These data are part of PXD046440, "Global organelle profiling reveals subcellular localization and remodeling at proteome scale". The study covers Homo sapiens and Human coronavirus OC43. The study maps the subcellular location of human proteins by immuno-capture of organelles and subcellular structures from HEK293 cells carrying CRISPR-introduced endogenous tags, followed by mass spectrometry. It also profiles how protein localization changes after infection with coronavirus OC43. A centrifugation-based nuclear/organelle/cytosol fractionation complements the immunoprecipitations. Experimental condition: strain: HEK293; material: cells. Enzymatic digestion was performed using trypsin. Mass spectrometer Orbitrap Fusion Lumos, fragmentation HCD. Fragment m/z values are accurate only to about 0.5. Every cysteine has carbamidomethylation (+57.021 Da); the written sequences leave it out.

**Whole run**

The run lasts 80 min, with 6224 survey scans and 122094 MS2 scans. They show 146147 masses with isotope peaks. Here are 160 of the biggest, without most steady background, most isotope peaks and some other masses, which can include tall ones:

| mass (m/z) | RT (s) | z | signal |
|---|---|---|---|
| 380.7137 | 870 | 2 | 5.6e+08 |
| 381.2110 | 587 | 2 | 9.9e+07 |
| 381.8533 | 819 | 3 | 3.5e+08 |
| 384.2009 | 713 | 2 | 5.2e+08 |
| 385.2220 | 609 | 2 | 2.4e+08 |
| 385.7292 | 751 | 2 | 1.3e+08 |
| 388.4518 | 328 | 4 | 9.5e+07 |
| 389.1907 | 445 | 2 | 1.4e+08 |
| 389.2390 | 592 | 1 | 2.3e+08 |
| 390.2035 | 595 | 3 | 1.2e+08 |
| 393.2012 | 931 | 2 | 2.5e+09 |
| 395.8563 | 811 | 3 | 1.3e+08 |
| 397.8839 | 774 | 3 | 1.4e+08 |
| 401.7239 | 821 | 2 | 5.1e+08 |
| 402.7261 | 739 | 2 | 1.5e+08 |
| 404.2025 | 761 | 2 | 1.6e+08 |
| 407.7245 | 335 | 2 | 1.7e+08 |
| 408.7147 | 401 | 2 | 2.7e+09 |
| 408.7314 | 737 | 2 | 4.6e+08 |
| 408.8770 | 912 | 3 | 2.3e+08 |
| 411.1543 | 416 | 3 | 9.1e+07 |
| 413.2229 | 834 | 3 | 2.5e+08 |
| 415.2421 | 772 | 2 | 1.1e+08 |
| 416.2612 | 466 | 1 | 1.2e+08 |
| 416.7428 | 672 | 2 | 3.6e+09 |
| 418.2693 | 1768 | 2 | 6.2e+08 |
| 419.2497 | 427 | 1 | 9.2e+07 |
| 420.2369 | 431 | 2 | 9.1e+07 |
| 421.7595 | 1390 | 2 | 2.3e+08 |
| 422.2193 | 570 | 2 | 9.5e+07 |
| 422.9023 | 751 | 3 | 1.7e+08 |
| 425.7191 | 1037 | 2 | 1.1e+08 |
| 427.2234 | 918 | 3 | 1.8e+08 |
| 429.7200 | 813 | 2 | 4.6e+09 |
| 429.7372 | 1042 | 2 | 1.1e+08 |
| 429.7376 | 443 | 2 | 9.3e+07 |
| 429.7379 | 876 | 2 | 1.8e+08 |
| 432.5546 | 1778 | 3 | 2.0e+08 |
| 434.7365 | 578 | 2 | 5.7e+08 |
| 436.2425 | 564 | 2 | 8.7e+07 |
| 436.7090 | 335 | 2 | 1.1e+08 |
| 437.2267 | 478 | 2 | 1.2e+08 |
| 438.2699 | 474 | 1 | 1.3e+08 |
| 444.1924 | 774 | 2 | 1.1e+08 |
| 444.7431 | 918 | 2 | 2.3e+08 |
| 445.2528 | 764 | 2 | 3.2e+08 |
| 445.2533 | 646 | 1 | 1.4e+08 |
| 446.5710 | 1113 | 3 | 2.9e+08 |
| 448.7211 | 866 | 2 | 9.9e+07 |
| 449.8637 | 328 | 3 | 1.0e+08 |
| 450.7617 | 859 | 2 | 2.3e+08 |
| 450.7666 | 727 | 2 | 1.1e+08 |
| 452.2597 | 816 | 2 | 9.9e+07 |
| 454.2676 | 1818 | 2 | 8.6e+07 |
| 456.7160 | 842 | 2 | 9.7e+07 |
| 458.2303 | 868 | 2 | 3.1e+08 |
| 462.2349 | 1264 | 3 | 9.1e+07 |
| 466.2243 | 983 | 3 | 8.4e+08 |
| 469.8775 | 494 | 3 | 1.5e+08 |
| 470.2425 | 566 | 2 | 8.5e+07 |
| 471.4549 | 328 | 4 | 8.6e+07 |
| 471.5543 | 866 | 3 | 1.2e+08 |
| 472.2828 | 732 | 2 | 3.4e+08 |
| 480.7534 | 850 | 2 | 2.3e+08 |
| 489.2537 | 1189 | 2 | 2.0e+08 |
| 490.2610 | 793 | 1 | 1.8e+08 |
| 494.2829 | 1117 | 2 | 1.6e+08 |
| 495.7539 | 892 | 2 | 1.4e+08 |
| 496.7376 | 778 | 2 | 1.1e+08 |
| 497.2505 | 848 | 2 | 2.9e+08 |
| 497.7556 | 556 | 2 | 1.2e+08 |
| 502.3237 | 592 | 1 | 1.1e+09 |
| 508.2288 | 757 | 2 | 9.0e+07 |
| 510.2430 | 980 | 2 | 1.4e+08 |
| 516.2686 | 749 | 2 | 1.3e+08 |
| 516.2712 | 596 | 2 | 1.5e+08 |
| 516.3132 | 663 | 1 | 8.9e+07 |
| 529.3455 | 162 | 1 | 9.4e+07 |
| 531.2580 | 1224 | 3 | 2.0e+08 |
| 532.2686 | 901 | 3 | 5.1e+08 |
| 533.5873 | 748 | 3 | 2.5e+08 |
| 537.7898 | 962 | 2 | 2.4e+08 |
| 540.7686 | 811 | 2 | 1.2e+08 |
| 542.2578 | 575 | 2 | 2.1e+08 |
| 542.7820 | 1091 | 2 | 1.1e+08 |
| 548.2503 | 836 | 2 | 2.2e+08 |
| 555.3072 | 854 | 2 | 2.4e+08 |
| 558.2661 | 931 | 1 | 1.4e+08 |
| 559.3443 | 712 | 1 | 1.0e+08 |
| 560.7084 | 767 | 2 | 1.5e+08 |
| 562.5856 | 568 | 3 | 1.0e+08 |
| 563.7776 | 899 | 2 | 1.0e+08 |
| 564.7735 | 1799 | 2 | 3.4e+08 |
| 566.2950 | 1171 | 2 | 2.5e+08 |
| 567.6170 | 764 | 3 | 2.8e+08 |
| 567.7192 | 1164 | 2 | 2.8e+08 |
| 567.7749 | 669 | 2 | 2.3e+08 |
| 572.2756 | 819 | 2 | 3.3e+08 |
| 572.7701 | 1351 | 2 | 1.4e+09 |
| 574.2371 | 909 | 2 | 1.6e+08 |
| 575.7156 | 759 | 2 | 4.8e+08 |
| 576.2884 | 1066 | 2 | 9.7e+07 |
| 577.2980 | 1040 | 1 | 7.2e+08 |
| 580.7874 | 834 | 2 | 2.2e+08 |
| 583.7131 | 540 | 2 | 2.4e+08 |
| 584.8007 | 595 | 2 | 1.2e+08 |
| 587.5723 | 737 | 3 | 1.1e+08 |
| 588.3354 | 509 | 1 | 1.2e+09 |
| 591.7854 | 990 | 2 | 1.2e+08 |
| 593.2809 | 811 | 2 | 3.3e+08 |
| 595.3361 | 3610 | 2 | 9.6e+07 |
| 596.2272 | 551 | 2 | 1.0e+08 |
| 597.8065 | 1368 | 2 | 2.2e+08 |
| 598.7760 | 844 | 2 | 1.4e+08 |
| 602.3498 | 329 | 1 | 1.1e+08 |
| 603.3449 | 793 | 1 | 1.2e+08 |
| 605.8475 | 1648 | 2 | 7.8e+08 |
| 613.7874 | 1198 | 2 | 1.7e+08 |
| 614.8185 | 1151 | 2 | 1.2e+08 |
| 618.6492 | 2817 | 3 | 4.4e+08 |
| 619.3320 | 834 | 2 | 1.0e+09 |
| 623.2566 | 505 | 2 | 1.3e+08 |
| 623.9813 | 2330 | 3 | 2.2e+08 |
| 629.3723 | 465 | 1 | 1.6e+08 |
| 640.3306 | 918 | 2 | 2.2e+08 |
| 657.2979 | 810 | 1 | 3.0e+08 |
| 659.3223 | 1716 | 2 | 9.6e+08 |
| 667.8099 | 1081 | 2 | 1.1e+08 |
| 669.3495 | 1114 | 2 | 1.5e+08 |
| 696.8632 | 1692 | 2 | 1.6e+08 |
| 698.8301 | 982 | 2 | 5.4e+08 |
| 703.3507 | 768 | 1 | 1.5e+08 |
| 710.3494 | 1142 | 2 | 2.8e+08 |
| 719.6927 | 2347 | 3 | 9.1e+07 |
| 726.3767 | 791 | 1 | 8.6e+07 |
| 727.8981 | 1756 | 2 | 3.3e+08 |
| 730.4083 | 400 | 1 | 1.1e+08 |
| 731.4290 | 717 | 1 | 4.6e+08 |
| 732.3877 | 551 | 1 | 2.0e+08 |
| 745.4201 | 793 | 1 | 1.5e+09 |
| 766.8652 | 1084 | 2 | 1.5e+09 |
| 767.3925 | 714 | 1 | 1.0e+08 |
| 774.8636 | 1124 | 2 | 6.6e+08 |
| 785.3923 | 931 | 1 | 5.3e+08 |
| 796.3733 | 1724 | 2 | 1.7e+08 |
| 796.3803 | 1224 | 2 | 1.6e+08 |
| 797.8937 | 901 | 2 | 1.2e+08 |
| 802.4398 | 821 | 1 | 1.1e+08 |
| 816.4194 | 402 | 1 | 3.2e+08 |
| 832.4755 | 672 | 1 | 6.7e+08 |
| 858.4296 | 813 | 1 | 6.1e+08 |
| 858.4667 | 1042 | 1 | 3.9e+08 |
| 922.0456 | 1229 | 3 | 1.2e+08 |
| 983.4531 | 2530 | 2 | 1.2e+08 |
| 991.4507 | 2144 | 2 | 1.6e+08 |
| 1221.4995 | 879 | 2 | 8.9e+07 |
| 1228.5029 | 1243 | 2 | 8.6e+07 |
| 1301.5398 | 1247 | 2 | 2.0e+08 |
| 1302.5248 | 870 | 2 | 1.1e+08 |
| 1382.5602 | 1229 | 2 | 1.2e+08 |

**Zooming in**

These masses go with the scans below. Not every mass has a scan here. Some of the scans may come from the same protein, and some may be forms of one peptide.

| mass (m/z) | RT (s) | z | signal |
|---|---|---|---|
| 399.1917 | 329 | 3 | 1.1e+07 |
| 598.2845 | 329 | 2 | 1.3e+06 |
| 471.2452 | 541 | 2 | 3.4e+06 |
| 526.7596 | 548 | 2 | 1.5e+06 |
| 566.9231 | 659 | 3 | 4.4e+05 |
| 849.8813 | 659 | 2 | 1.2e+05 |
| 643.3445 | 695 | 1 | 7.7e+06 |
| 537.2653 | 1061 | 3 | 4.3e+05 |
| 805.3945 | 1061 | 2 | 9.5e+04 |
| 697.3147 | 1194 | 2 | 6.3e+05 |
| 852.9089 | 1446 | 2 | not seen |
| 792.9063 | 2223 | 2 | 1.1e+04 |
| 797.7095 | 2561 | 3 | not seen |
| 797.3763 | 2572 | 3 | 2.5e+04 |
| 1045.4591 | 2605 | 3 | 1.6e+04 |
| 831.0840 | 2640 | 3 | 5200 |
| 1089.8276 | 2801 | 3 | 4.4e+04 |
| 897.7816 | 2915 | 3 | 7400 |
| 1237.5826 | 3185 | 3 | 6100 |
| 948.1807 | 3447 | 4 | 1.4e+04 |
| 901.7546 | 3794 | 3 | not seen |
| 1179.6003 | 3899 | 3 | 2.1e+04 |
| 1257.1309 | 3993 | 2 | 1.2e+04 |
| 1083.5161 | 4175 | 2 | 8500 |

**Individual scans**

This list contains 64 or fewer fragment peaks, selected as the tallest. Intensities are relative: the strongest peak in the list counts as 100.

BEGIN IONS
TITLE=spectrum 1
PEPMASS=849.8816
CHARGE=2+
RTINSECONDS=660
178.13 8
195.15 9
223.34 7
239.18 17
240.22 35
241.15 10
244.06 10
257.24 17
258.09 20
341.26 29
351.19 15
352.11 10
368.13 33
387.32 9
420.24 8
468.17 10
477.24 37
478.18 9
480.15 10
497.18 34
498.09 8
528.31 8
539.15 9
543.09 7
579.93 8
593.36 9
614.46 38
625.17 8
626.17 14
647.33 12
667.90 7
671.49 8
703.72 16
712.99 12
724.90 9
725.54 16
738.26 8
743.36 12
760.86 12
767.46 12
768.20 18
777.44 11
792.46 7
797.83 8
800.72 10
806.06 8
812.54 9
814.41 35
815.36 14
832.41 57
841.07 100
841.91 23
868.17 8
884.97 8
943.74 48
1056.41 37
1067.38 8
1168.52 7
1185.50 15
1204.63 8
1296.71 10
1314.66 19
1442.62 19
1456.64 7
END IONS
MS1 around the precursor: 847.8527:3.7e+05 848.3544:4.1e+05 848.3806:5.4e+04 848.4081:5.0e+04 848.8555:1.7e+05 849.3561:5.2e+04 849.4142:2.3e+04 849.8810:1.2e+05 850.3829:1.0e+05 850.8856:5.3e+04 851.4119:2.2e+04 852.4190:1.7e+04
Annotation:
m/z 239.18: b2-H2O
m/z 240.22: b2-NH3
m/z 257.24: b2
m/z 368.13: b3-NH3
m/z 420.24: y4
m/z 477.24: y5
m/z 478.18: y5 M+1
m/z 497.18: b4-NH3
m/z 498.09: b4-NH3 M+1
m/z 593.36: y11²⁺
m/z 614.46: y6
m/z 625.17: b5-H2O
m/z 626.17: b5-NH3
m/z 712.99: y13-H2O²⁺
m/z 738.26: b6-H2O
m/z 743.36: y7
m/z 814.41: y8
m/z 815.36: y8 M+1
m/z 841.07: p-H2O²⁺
m/z 868.17: b7-NH3
m/z 943.74: y9
m/z 1056.41: y10
m/z 1067.38: b9-H2O
m/z 1168.52: y11-NH3
m/z 1185.50: y11
m/z 1204.63: b10-H2O
m/z 1314.66: y12
m/z 1442.62: y13
Leading candidate: QQQEELEAEHGTGDK (firm)

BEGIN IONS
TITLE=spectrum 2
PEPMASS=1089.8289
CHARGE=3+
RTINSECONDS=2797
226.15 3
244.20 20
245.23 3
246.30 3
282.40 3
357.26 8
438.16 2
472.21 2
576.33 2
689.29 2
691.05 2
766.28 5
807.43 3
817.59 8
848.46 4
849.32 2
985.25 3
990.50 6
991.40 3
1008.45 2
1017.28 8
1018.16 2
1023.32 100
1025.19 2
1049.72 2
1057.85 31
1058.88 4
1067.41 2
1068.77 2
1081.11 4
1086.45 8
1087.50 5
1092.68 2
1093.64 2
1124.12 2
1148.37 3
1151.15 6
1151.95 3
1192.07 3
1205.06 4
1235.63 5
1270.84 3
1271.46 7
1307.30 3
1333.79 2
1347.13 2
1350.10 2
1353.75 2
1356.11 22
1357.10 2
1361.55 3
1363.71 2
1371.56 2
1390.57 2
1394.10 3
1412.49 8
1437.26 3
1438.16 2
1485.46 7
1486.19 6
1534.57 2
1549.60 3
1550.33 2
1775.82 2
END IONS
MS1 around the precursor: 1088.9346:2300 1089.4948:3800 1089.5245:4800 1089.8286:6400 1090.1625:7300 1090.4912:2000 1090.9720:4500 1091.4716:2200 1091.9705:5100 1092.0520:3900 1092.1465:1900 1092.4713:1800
Annotation:
m/z 226.15: y2-H2O
m/z 244.20: y2
m/z 357.26: y3
m/z 472.21: y4
m/z 1017.28: y29-H2O³⁺
m/z 1023.32: y18²⁺ or y29³⁺
m/z 1057.85: y19-H2O²⁺
m/z 1067.41: y9
m/z 1148.37: y20²⁺
m/z 1192.07: y21²⁺
m/z 1235.63: y22²⁺
m/z 1350.10: y25²⁺
m/z 1363.71: y12-H2O
m/z 1437.26: y27²⁺
Leading candidate: LSPPSSSAASSYSFSDLN[Deamidated]STRGDADMYDLPK (tentative)

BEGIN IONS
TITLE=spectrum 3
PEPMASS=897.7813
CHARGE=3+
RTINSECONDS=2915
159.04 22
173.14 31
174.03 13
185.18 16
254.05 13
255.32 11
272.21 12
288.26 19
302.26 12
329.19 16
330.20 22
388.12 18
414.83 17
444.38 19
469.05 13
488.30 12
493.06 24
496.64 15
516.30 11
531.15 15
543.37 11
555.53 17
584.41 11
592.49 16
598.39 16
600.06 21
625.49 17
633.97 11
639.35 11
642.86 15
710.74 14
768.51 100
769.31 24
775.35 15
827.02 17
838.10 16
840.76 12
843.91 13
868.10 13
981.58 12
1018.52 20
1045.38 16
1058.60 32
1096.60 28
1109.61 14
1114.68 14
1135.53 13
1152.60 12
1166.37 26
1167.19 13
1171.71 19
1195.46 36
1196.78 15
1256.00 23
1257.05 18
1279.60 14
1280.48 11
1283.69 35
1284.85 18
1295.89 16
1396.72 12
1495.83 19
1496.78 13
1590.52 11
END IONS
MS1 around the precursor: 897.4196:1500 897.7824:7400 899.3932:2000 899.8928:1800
Annotation:
m/z 185.18: b3²⁺
m/z 444.38: y4
m/z 543.37: y5
m/z 598.39: a5 or y11²⁺
m/z 768.51: y7
m/z 769.31: y7 M+1
m/z 981.58: y9
m/z 1096.60: y10
m/z 1152.60: b22²⁺ or y22-H2O²⁺
m/z 1195.46: y11
m/z 1283.69: b12
m/z 1284.85: b12 M+1
m/z 1396.72: b13
m/z 1495.83: b14
m/z 1496.78: b14 M+1
Leading candidate: DRPQEADGIDSVIVVDNVPQVGPDR picked at isotope +1 (good)

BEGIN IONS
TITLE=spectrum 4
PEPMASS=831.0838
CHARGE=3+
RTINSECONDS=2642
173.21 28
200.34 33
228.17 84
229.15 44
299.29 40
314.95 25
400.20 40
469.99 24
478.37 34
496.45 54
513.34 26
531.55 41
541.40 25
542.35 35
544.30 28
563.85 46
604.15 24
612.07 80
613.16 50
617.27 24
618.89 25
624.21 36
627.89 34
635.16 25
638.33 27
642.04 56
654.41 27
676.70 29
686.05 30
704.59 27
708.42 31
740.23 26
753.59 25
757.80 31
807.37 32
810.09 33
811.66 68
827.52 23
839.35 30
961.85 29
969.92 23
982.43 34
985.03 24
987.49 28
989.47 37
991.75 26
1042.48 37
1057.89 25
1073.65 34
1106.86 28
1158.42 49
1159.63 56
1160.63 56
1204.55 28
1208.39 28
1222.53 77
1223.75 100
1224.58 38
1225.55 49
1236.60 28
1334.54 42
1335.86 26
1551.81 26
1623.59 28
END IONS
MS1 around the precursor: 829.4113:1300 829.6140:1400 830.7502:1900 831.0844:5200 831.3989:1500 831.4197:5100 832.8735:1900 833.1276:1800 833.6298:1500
Annotation:
m/z 200.34: a2
m/z 228.17: b2
m/z 299.29: b3
m/z 400.20: b4
m/z 542.35: y4
m/z 563.85: y9²⁺
m/z 635.16: b12²⁺
m/z 654.41: y17-H2O³⁺ or y17-NH3³⁺
m/z 676.70: y11²⁺
m/z 989.47: y17²⁺
m/z 1223.75: y10
m/z 1224.58: y10 M+1
m/z 1551.81: y13
Leading candidate: LNATNIELATVQPGQ[Deamidated]NFHM[Oxidation]FTK (speculative); or LNATNIELATVQPGQN[Deamidated]FHM[Oxidation]FTK (speculative); or LNATNIELATVQ[Deamidated]PGQNFHM[Oxidation]FTK (speculative)

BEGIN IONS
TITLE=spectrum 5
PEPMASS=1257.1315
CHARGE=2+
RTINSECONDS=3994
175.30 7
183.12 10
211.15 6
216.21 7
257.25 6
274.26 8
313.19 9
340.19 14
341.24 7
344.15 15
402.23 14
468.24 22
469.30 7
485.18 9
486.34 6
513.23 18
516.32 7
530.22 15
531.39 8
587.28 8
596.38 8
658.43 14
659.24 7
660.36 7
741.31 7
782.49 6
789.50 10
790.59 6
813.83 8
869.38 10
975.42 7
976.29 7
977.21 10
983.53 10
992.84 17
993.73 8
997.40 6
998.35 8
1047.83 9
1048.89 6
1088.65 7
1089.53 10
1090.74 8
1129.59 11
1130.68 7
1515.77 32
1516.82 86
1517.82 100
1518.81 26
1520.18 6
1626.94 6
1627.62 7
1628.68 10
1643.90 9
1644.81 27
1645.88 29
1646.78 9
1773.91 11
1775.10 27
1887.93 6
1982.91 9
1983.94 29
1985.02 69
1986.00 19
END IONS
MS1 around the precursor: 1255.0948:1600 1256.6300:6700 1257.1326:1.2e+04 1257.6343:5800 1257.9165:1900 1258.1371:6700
Annotation:
m/z 274.26: b2
m/z 313.19: b3-H2O
m/z 402.23: b4
m/z 513.23: b5-NH3
m/z 516.32: y4
m/z 530.22: b5
m/z 587.28: y5
m/z 658.43: y6
m/z 659.24: y6 M+1
m/z 789.50: y7
m/z 813.83: y15-H2O²⁺
m/z 869.38: b8
m/z 975.42: y8
m/z 983.53: y18-H2O²⁺
m/z 992.84: y18²⁺
m/z 998.35: b9
m/z 1088.65: y9
m/z 1515.77: y14
m/z 1626.94: y15-H2O
m/z 1644.81: y15
m/z 1645.88: y15 M+1
m/z 1773.91: y16
m/z 1983.94: y18
Leading candidate: WSGAQPLEQ[Deamidated]PSGSVLWMAAEVIR (tentative); or WSGAQPLEQPSGSVLWMAAEVIR picked at isotope +1 (speculative)

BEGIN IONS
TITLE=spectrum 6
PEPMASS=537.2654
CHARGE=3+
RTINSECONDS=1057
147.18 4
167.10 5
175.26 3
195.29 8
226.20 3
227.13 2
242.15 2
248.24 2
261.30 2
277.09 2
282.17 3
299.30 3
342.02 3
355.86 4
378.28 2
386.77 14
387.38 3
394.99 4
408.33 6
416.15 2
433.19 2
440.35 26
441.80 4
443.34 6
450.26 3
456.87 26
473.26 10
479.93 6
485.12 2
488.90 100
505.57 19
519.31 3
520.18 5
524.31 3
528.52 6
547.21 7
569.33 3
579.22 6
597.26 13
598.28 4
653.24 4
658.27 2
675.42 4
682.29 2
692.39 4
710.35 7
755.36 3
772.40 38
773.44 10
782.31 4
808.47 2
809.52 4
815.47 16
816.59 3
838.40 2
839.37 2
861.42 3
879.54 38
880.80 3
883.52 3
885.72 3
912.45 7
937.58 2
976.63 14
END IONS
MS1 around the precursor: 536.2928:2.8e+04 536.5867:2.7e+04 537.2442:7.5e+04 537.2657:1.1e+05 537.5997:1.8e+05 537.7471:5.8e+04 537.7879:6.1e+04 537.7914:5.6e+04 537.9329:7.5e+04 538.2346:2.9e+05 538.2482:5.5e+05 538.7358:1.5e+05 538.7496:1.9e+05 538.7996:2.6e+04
Annotation:
m/z 167.10: a2
m/z 175.26: y1
m/z 282.17: b3
m/z 355.86: b7²⁺
m/z 386.77: y7²⁺
m/z 416.15: y4-NH3
m/z 433.19: y4
m/z 450.26: b5
m/z 547.21: y5
m/z 579.22: b6-H2O
m/z 597.26: b6
m/z 598.28: b6 M+1
m/z 658.27: y6-NH3
m/z 692.39: b7-H2O
m/z 710.35: b7
m/z 772.40: y7
m/z 773.44: y7 M+1
m/z 838.40: b8
Leading candidate: GHSPAFLQPQNGNSR (firm)

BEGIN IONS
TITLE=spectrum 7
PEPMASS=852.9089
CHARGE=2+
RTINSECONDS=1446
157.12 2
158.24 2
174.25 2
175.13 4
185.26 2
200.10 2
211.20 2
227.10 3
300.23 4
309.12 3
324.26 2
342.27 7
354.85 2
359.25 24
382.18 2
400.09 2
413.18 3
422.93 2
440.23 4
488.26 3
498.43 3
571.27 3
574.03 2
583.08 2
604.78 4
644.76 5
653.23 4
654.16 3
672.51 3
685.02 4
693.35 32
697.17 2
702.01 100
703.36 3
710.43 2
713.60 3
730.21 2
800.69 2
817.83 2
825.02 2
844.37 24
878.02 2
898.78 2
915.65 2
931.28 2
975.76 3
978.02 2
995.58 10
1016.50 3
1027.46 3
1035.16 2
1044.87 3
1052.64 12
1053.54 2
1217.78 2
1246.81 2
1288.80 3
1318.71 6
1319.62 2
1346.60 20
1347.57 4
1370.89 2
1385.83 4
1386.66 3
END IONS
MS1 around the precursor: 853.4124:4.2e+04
Annotation:
m/z 157.12: y1-H2O
m/z 174.25: b1
m/z 175.13: y1
m/z 342.27: y3-NH3
m/z 359.25: y3
m/z 382.18: b3-H2O
m/z 400.09: b3
m/z 488.26: y4
m/z 498.43: y10²⁺
m/z 693.35: b6-NH3
m/z 702.01: y14²⁺
m/z 710.43: b6
m/z 730.21: y7
m/z 995.58: y10
m/z 1052.64: y11
m/z 1053.54: y11 M+1
m/z 1288.80: y13-NH3
m/z 1318.71: a13
m/z 1346.60: b13
m/z 1347.57: b13 M+1
m/z 1385.83: y14-NH3
m/z 1386.66: y14-NH3 M+1
Leading candidate: [Acetyl]-MEPPRGPPANGAEPSR (firm)

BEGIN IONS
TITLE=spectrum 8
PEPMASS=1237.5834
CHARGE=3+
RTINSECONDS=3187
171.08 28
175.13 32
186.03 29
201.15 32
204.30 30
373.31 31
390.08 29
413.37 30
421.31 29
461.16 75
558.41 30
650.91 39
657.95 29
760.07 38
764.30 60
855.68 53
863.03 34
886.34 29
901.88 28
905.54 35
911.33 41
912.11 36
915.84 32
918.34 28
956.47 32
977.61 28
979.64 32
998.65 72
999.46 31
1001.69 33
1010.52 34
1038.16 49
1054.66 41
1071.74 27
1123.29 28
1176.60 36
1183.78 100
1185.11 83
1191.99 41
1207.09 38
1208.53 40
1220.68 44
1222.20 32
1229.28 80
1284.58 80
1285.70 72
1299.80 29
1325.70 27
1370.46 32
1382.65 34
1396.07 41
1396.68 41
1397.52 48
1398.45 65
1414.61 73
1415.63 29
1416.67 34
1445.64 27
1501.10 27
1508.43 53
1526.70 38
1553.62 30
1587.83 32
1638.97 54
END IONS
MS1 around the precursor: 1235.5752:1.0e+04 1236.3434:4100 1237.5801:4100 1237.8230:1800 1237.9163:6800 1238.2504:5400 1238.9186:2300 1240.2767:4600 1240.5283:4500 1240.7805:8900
Annotation:
m/z 171.08: b2-H2O
m/z 175.13: y1
m/z 390.08: y4
m/z 461.16: y5
m/z 764.30: y8
m/z 911.33: y9
m/z 998.65: y10
m/z 999.46: y10 M+1
m/z 1054.66: b10
m/z 1183.78: y12 or y23²⁺
m/z 1208.53: y35³⁺
m/z 1284.58: y13
m/z 1285.70: y13 M+1
m/z 1325.70: b13-H2O
m/z 1396.68: b14-H2O
m/z 1397.52: y14
m/z 1414.61: b14
m/z 1415.63: b14 M+1
m/z 1638.97: y16
Leading candidate: STSTPNVHMVSTTAPMDSNLIQLTGQSFSTDAAGSR picked at isotope +1 (fair); or STSTPNVHMVSTTAPMDSNLIQ[Deamidated]LTGQSFSTDAAGSR (speculative)

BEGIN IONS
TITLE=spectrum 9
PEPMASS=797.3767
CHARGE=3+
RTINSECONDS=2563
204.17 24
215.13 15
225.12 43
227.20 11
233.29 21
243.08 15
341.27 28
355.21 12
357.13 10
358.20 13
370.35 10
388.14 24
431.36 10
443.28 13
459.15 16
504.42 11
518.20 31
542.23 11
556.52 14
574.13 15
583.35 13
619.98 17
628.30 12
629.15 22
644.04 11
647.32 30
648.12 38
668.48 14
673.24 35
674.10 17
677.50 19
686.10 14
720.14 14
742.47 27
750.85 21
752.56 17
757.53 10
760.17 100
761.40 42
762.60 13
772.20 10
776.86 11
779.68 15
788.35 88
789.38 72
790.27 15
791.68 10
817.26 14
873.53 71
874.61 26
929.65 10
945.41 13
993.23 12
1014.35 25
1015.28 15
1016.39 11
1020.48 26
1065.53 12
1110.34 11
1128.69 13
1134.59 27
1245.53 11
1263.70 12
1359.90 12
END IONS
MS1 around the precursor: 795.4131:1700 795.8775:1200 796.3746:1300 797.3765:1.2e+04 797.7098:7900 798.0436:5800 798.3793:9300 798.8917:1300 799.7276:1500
Annotation:
m/z 204.17: y2
m/z 225.12: b2
m/z 388.14: b3
m/z 431.36: y4
m/z 443.28: b8²⁺
m/z 459.15: b4
m/z 518.20: y5
m/z 574.13: b5
m/z 619.98: b11-H2O²⁺
m/z 647.32: y6
m/z 673.24: b6
m/z 674.10: b6 M+1
m/z 686.10: b12²⁺
m/z 788.35: b7
m/z 791.68: p-H2O³⁺
m/z 873.53: y8
m/z 874.61: y8 M+1
m/z 1014.35: b9
m/z 1015.28: b9 M+1
m/z 1020.48: y9
m/z 1134.59: y10
Leading candidate: SHYADVDPENQNFLLESNLGK (firm)

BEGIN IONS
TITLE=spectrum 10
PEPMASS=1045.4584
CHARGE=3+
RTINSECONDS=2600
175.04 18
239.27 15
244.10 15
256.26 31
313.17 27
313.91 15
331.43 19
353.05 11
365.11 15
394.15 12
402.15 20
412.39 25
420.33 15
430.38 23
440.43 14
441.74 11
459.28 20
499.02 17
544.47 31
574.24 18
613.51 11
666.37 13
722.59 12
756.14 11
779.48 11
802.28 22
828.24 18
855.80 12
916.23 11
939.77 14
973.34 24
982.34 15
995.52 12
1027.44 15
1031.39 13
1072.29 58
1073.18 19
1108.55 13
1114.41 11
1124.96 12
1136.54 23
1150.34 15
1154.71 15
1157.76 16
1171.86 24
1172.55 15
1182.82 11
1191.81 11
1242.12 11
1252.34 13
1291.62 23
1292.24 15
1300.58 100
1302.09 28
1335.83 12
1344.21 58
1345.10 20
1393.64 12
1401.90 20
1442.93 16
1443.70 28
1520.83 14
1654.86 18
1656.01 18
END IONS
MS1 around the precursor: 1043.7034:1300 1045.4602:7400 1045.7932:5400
Annotation:
m/z 175.04: y1 or b2
m/z 244.10: b3-H2O
m/z 459.28: y3
m/z 574.24: y4
m/z 722.59: y12²⁺
m/z 802.28: y6
m/z 982.34: b21²⁺
m/z 995.52: y17²⁺
m/z 1027.44: y8-NH3
m/z 1072.29: y19²⁺
m/z 1172.55: y9
m/z 1252.34: y23²⁺
m/z 1300.58: y24²⁺
m/z 1344.21: y25²⁺
m/z 1393.64: y26²⁺
m/z 1443.70: y12
Leading candidate: SSSSVSPSSNAPGSCSPDGVDQQ[Deamidated]LLDDFHR (tentative); or SSSSVSPSSNAPGSCSPDGVDQ[Deamidated]QLLDDFHR (speculative)

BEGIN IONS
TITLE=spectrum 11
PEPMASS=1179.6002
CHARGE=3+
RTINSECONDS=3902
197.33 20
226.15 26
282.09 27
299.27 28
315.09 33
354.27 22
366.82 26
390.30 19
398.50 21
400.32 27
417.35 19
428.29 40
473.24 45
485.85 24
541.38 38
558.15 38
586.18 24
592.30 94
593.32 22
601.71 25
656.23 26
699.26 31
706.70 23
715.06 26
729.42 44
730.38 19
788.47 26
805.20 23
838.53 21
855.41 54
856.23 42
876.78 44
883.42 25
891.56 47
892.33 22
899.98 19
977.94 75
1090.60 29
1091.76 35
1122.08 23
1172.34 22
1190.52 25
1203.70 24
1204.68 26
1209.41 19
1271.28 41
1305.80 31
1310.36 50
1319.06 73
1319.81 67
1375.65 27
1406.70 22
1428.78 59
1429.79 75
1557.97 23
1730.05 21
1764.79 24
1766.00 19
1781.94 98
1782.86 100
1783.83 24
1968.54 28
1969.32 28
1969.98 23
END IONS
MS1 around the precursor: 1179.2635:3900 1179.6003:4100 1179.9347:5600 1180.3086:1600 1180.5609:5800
Annotation:
m/z 282.09: b3-NH3
m/z 299.27: b3
m/z 390.30: y3-H2O
m/z 592.30: y5
m/z 593.32: y5 M+1
m/z 715.06: y12²⁺
m/z 729.42: y6
m/z 730.38: y6 M+1
m/z 891.56: y16²⁺
m/z 1090.60: y9
m/z 1190.52: y22²⁺
m/z 1203.70: y10
m/z 1310.36: y24-H2O²⁺
m/z 1319.06: y24²⁺
m/z 1375.65: y25²⁺
m/z 1428.78: y12
m/z 1781.94: y16
m/z 1782.86: y16 M+1
Leading candidate: NSPVFELLPCGIIQ[Deamidated]GEPGAQPQLITFHPSFNK (tentative); or NSPVFELLPCGIIQGEPGAQ[Deamidated]PQLITFHPSFNK (speculative); or NSPVFELLPCGIIQGEPGAQPQ[Deamidated]LITFHPSFNK (speculative); or NSPVFELLPCGIIQGEPGAQPQLITFHPSFNK picked at isotope +1 (speculative)

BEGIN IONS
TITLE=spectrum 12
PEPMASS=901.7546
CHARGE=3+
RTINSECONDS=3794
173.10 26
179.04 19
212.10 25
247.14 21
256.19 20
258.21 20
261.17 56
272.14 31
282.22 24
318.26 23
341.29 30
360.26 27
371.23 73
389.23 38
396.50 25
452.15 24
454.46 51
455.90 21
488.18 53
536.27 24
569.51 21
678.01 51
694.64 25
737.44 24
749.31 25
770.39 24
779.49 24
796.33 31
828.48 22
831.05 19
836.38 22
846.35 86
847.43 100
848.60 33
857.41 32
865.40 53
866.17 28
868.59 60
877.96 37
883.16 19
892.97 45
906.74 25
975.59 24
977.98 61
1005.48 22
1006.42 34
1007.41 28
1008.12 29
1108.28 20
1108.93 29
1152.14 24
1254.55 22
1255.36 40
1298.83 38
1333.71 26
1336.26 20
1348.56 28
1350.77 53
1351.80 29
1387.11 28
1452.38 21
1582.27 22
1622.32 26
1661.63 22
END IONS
Annotation:
m/z 318.26: b3
m/z 371.23: b4-H2O
m/z 389.23: b4
m/z 488.18: b5
m/z 749.31: y7
m/z 828.48: y8-H2O
m/z 846.35: y8
m/z 847.43: b8
m/z 848.60: b8 M+1
m/z 977.98: b17²⁺
m/z 1108.93: y19²⁺
m/z 1350.77: y12
m/z 1351.80: y12 M+1
Leading candidate: DTTAVPYVFQ[Deamidated]DDPYLMPASSLESR (speculative); or DTTAVPYVFQDDPYLMPASSLESR picked at isotope +1 (speculative)

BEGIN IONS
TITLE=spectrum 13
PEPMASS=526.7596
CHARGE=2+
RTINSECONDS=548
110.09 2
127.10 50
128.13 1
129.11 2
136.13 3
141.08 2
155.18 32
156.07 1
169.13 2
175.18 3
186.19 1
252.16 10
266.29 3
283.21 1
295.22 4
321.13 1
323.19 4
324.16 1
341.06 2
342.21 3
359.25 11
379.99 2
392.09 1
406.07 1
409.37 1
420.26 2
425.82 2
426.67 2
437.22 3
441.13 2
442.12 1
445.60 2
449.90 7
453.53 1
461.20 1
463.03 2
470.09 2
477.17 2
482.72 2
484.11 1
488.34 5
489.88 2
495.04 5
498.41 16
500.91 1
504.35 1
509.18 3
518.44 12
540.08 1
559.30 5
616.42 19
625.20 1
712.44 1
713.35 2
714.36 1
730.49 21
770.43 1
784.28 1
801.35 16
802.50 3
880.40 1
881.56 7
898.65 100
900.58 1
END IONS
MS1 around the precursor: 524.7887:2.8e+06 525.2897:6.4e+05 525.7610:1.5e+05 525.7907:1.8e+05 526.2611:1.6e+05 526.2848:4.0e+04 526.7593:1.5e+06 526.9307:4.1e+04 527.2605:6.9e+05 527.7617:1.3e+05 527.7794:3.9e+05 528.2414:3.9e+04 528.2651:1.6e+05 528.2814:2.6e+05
Against scan 7, the neutral mass is about 652.30 Da lighter. The peaks in common include that scan's y1, y3, y4, y7 and y10²⁺.
Annotation:
m/z 127.10: a2
m/z 155.18: b2
m/z 175.18: y1
m/z 252.16: b3
m/z 295.22: a4
m/z 323.19: b4
m/z 342.21: y3-NH3
m/z 359.25: y3
m/z 420.26: b5-NH3
m/z 437.22: b5
m/z 449.90: y9²⁺
m/z 477.17: b6-NH3
m/z 488.34: y4
m/z 498.41: y10²⁺
m/z 559.30: y5
m/z 616.42: y6
m/z 713.35: y7-NH3
m/z 714.36: y7-NH3 M+1
m/z 730.49: y7
m/z 801.35: y8
m/z 802.50: y8 M+1
m/z 881.56: y9-NH3
m/z 898.65: y9
Leading candidate: GPPANGAEPSR (firm)

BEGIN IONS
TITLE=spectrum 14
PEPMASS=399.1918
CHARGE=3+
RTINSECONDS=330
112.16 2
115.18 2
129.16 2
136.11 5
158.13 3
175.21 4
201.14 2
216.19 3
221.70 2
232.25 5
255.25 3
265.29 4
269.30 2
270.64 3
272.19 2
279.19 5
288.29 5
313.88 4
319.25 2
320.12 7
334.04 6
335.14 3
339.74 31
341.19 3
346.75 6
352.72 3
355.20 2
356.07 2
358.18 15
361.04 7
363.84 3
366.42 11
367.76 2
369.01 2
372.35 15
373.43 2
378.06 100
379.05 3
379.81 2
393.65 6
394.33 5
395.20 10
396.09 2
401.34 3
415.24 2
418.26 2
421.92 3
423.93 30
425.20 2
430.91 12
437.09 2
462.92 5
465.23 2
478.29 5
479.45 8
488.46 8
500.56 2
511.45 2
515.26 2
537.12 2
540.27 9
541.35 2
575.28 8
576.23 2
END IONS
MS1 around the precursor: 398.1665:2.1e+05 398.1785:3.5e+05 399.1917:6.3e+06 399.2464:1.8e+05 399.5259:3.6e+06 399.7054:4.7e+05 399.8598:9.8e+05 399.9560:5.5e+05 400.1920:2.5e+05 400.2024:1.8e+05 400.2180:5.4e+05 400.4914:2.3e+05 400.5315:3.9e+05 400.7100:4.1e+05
Annotation:
m/z 136.11: immonium Y
m/z 175.21: y1
m/z 232.25: y2
m/z 272.19: b2
m/z 378.06: y3-NH3
m/z 379.05: y3-NH3 M+1
m/z 395.20: y3
m/z 396.09: y3 M+1
m/z 540.27: b4-NH3 or y8²⁺
Leading candidate: DRERPM[Oxidation]YGR (firm)

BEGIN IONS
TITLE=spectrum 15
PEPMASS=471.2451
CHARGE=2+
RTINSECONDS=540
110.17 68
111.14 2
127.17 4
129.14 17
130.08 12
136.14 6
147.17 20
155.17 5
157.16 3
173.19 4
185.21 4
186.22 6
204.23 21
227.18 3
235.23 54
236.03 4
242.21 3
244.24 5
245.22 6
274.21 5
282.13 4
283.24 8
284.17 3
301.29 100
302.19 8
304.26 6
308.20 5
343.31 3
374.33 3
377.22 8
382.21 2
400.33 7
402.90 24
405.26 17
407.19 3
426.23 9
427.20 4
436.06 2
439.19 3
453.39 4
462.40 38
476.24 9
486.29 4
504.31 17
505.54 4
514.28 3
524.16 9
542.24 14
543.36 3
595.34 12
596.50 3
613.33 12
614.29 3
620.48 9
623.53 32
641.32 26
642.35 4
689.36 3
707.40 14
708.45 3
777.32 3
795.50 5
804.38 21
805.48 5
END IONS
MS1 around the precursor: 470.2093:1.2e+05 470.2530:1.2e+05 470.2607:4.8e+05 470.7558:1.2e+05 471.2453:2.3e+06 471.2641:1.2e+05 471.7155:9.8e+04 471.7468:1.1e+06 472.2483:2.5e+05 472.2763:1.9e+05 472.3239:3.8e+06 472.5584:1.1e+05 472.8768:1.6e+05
Annotation:
m/z 129.14: y1-H2O
m/z 136.14: immonium Y
m/z 147.17: y1
m/z 186.22: y2-H2O
m/z 204.23: y2
m/z 235.23: b2
m/z 283.24: y3-H2O
m/z 301.29: y3
m/z 304.26: b3-H2O
m/z 400.33: y4
m/z 402.90: y8²⁺
m/z 462.40: p-H2O²⁺
m/z 514.28: a5
m/z 542.24: b5
m/z 543.36: b5 M+1
m/z 613.33: a6
m/z 620.48: y6
m/z 641.32: b6
m/z 642.35: b6 M+1
m/z 689.36: y7-H2O
m/z 707.40: y7
m/z 708.45: y7 M+1
m/z 777.32: b8-H2O
m/z 795.50: b8
m/z 804.38: y8
m/z 805.48: y8 M+1
Leading candidate: HPSGYVPGK (firm)

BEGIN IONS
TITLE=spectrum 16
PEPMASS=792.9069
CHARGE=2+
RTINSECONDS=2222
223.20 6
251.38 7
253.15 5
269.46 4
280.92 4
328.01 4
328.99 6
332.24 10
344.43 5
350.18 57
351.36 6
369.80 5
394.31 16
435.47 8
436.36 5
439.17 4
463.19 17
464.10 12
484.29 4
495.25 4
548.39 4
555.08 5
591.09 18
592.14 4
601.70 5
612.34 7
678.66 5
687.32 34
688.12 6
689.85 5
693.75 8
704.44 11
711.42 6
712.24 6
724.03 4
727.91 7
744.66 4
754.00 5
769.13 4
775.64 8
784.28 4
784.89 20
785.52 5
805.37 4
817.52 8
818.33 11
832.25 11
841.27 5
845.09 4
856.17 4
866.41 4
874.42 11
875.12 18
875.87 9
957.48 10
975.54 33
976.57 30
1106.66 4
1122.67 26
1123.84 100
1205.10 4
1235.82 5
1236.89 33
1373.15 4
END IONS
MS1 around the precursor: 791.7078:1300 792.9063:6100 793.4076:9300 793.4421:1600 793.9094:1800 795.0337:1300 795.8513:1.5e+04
Annotation:
m/z 332.24: b3-H2O
m/z 350.18: b3
m/z 351.36: b3 M+1
m/z 463.19: b4
m/z 591.09: y6
m/z 592.14: y6 M+1
m/z 687.32: y13²⁺ or y7-NH3
m/z 704.44: y7
m/z 711.42: b6
m/z 784.89: p-NH3²⁺
m/z 817.52: y8
m/z 874.42: y9
m/z 957.48: y10-H2O
m/z 975.54: y10
m/z 1122.67: y11
m/z 1235.82: y12
Leading candidate: PDHLFTGLIGGTSNR (firm)

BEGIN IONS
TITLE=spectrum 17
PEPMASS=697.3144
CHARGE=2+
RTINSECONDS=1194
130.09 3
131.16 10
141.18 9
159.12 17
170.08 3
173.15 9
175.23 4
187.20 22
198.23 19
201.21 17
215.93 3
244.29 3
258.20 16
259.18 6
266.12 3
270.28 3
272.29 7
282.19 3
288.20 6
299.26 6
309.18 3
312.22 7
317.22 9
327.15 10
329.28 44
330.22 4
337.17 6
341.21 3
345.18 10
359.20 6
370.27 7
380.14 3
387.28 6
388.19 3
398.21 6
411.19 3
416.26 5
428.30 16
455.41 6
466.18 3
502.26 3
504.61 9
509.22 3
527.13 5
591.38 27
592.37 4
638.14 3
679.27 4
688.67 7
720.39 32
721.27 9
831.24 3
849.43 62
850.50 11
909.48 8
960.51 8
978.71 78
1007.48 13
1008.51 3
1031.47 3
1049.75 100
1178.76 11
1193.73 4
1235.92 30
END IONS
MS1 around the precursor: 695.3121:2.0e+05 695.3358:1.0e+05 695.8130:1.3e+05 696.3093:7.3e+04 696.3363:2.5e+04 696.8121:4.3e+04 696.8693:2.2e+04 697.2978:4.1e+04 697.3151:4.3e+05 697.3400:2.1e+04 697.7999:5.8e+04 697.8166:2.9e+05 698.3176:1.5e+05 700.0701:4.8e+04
Annotation:
m/z 131.16: a2
m/z 141.18: b2-H2O
m/z 159.12: b2
m/z 175.23: y1
m/z 198.23: b3-H2O
m/z 272.29: y2
m/z 312.22: y3-NH3
m/z 317.22: a4
m/z 327.15: b4-H2O
m/z 329.28: y3
m/z 345.18: b4
m/z 398.21: b5-H2O
m/z 411.19: y4-NH3
m/z 416.26: b5
m/z 428.30: y4
m/z 591.38: y5
m/z 592.37: y5 M+1
m/z 720.39: y6
m/z 721.27: y6 M+1
m/z 849.43: y7
m/z 850.50: y7 M+1
m/z 960.51: y8-H2O
m/z 978.71: y8
m/z 1031.47: y9-H2O
m/z 1049.75: y9
m/z 1178.76: y10
Leading candidate: GTGEAEEEYVGPR (firm)

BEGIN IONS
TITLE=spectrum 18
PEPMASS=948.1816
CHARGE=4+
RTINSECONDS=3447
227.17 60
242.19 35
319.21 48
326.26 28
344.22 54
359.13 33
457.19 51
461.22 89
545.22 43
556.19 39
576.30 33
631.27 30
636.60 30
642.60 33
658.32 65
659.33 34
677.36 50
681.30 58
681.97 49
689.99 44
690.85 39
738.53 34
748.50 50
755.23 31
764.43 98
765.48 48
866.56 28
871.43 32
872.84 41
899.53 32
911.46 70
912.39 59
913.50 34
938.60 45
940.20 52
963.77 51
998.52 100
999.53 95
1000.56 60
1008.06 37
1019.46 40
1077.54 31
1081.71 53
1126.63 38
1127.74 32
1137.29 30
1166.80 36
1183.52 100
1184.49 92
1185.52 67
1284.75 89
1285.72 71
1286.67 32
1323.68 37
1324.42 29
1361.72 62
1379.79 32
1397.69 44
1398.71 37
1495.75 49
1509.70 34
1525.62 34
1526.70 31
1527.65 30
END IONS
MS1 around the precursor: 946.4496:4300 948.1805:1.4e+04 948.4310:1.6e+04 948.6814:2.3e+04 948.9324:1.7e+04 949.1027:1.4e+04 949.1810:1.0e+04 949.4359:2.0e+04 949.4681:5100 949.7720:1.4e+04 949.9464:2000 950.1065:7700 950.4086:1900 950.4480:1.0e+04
Annotation:
m/z 319.21: y3
m/z 457.19: b4
m/z 461.22: y5
m/z 576.30: y6
m/z 677.36: y7
m/z 764.43: y8
m/z 765.48: y8 M+1
m/z 911.46: y9
m/z 998.52: y10
m/z 1126.63: y11
m/z 1127.74: y11 M+1
m/z 1183.52: y12
m/z 1184.49: y12 M+1
m/z 1284.75: y13
m/z 1285.72: y13 M+1
m/z 1324.42: b25-NH3²⁺
m/z 1397.69: y14
m/z 1398.71: y14 M+1
m/z 1525.62: y15
m/z 1526.70: y15 M+1
Leading candidate: STST[Phospho]PNVHMVSTTAPMDSNLIQLTGQSFSTDAAGSR (speculative); or S[Phospho]TSTPNVHMVSTTAPMDSNLIQLTGQSFSTDAAGSR (speculative); or STS[Phospho]TPNVHMVSTTAPMDSNLIQLTGQSFSTDAAGSR (speculative); or STSTPNVHMVS[Phospho]TTAPMDSNLIQLTGQSFSTDAAGSR (speculative)

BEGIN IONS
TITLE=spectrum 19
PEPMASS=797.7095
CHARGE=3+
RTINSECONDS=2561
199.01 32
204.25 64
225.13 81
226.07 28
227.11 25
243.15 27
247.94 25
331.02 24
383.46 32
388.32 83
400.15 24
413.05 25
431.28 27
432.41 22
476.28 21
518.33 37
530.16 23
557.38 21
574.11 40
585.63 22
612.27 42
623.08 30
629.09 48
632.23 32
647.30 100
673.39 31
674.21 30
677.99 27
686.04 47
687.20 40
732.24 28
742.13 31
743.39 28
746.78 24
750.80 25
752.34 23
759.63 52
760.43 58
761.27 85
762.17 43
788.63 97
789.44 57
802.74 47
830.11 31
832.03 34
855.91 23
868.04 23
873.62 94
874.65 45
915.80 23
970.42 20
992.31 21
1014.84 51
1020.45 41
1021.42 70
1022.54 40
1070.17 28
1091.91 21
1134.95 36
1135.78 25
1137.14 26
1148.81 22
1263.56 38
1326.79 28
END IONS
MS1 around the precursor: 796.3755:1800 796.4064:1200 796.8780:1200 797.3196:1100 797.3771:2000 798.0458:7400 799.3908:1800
Annotation:
m/z 204.25: y2
m/z 225.13: b2
m/z 388.32: b3
m/z 431.28: y4
m/z 518.33: y5
m/z 574.11: b5
m/z 629.09: b11²⁺
m/z 632.23: y11²⁺
m/z 647.30: y6
m/z 673.39: b6
m/z 743.39: y7-NH3
m/z 750.80: b13-H2O²⁺
m/z 760.43: y7
m/z 802.74: y14²⁺
m/z 873.62: y8
m/z 874.65: y8 M+1
m/z 1020.45: y9
m/z 1263.56: y11
Leading candidate: SHYADVDPENQN[Deamidated]FLLESNLGK (speculative); or SHYADVDPENQNFLLESNLGK picked at isotope +1 (speculative); or SHYADVDPENQ[Deamidated]NFLLESNLGK (speculative); or SHYADVDPEN[Deamidated]QNFLLESNLGK (speculative)

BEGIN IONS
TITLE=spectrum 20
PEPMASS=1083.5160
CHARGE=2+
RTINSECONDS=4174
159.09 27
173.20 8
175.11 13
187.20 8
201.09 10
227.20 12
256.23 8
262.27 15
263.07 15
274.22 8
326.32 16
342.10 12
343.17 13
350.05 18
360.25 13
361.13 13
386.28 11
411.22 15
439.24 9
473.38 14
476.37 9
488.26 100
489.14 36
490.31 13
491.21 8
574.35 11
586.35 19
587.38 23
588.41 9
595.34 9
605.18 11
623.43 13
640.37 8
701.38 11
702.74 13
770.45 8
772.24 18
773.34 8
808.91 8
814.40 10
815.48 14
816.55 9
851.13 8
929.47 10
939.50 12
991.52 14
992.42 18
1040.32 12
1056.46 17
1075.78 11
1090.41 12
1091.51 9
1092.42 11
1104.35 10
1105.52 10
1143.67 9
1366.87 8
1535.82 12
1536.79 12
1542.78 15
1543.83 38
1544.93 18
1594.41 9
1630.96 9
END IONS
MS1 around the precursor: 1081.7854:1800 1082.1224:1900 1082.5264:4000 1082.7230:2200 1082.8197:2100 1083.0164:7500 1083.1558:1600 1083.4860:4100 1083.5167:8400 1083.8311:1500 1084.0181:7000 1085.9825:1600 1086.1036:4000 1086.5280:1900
Annotation:
m/z 159.09: immonium W
m/z 262.27: y2
m/z 350.05: b3
m/z 488.26: y4
m/z 489.14: y4 M+1
m/z 587.38: y5
m/z 588.41: y5 M+1
m/z 595.34: a5
m/z 605.18: b5-H2O
m/z 623.43: b5
m/z 991.52: y8
m/z 1543.83: y14
m/z 1544.93: y14 M+1
m/z 1630.96: y15
Leading candidate: DFSWSPGGN[Deamidated]IIAFWVPEDK (fair); or DFSWSPGGNIIAFWVPEDK picked at isotope +1 (speculative)

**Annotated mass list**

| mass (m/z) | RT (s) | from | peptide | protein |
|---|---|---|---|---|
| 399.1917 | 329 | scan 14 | DRERPM[Oxidation]YGR | EMD |
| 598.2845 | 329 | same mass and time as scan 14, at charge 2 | DRERPM[Oxidation]YGR | EMD |
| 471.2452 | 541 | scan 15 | HPSGYVPGK | CEMIP2 |
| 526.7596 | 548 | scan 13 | GPPANGAEPSR | ARAF |
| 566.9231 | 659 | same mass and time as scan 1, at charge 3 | QQQEELEAEHGTGDK | BYSL |
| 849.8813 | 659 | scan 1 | QQQEELEAEHGTGDK | BYSL |
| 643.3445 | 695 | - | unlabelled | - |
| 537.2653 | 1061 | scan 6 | GHSPAFLQPQNGNSR | CEMIP2 |
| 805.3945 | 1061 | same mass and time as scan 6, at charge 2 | GHSPAFLQPQNGNSR | CEMIP2 |
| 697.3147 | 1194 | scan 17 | GTGEAEEEYVGPR | BYSL |
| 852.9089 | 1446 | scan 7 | [Acetyl]-MEPPRGPPANGAEPSR | ARAF |
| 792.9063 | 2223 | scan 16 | PDHLFTGLIGGTSNR | - |
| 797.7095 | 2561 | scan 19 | SHYADVDPENQN[Deamidated]FLLESNLGK (modification uncertain) | SLC38A2 |
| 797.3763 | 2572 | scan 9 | SHYADVDPENQNFLLESNLGK | SLC38A2 |
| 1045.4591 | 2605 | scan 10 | SSSSVSPSSNAPGSCSPDGVDQQ[Deamidated]LLDDFHR (only a guess) | PTPN3, if the peptide is right |
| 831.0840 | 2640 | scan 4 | LNATNIELATVQPGQ[Deamidated]NFHM[Oxidation]FTK (only a guess) | PSMA5, if the peptide is right |
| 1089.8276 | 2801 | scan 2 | LSPPSSSAASSYSFSDLN[Deamidated]STRGDADMYDLPK (uncertain) | EMD, if the peptide is right |
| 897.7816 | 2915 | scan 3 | DRPQEADGIDSVIVVDNVPQVGPDR picked at isotope +1 | EIF3B |
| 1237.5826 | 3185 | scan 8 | STSTPNVHMVSTTAPMDSNLIQLTGQSFSTDAAGSR picked at isotope +1 (uncertain) | ARAF |
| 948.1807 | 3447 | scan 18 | STST[Phospho]PNVHMVSTTAPMDSNLIQLTGQSFSTDAAGSR (only a guess) | ARAF, if the peptide is right |
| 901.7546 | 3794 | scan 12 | DTTAVPYVFQ[Deamidated]DDPYLMPASSLESR (only a guess) | PTCD3, if the peptide is right |
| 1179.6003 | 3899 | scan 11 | NSPVFELLPCGIIQ[Deamidated]GEPGAQPQLITFHPSFNK (only a guess) | AAAS, if the peptide is right |
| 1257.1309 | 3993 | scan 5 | WSGAQPLEQ[Deamidated]PSGSVLWMAAEVIR (uncertain) | ARAF, if the peptide is right |
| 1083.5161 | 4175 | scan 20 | DFSWSPGGN[Deamidated]IIAFWVPEDK (uncertain) | EIF3B |

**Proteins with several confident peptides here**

- Scans 1 and 17: 2 peptides of Bystin (BYSL, Q13895). These scans cover residues 41-53 and 64-78 of its 437 residues.
- Scans 3 and 20: 2 peptides of Eukaryotic translation initiation factor 3 subunit B (EIF3B, P55884). These scans cover residues 175-199 and 469-487 of its 814 residues.
- Scans 6 and 15: 2 peptides of Cell surface hyaluronidase CEMIP2 (CEMIP2, Q9UHN6). These scans cover residues 8-31 of its 1383 residues.
- Scans 7, 8 and 13: 3 peptides of Serine/threonine-protein kinase A-Raf (ARAF, P10398). These scans cover residues 1-16 and 212-247 of its 606 residues. Scans 5 and 18 may belong here too.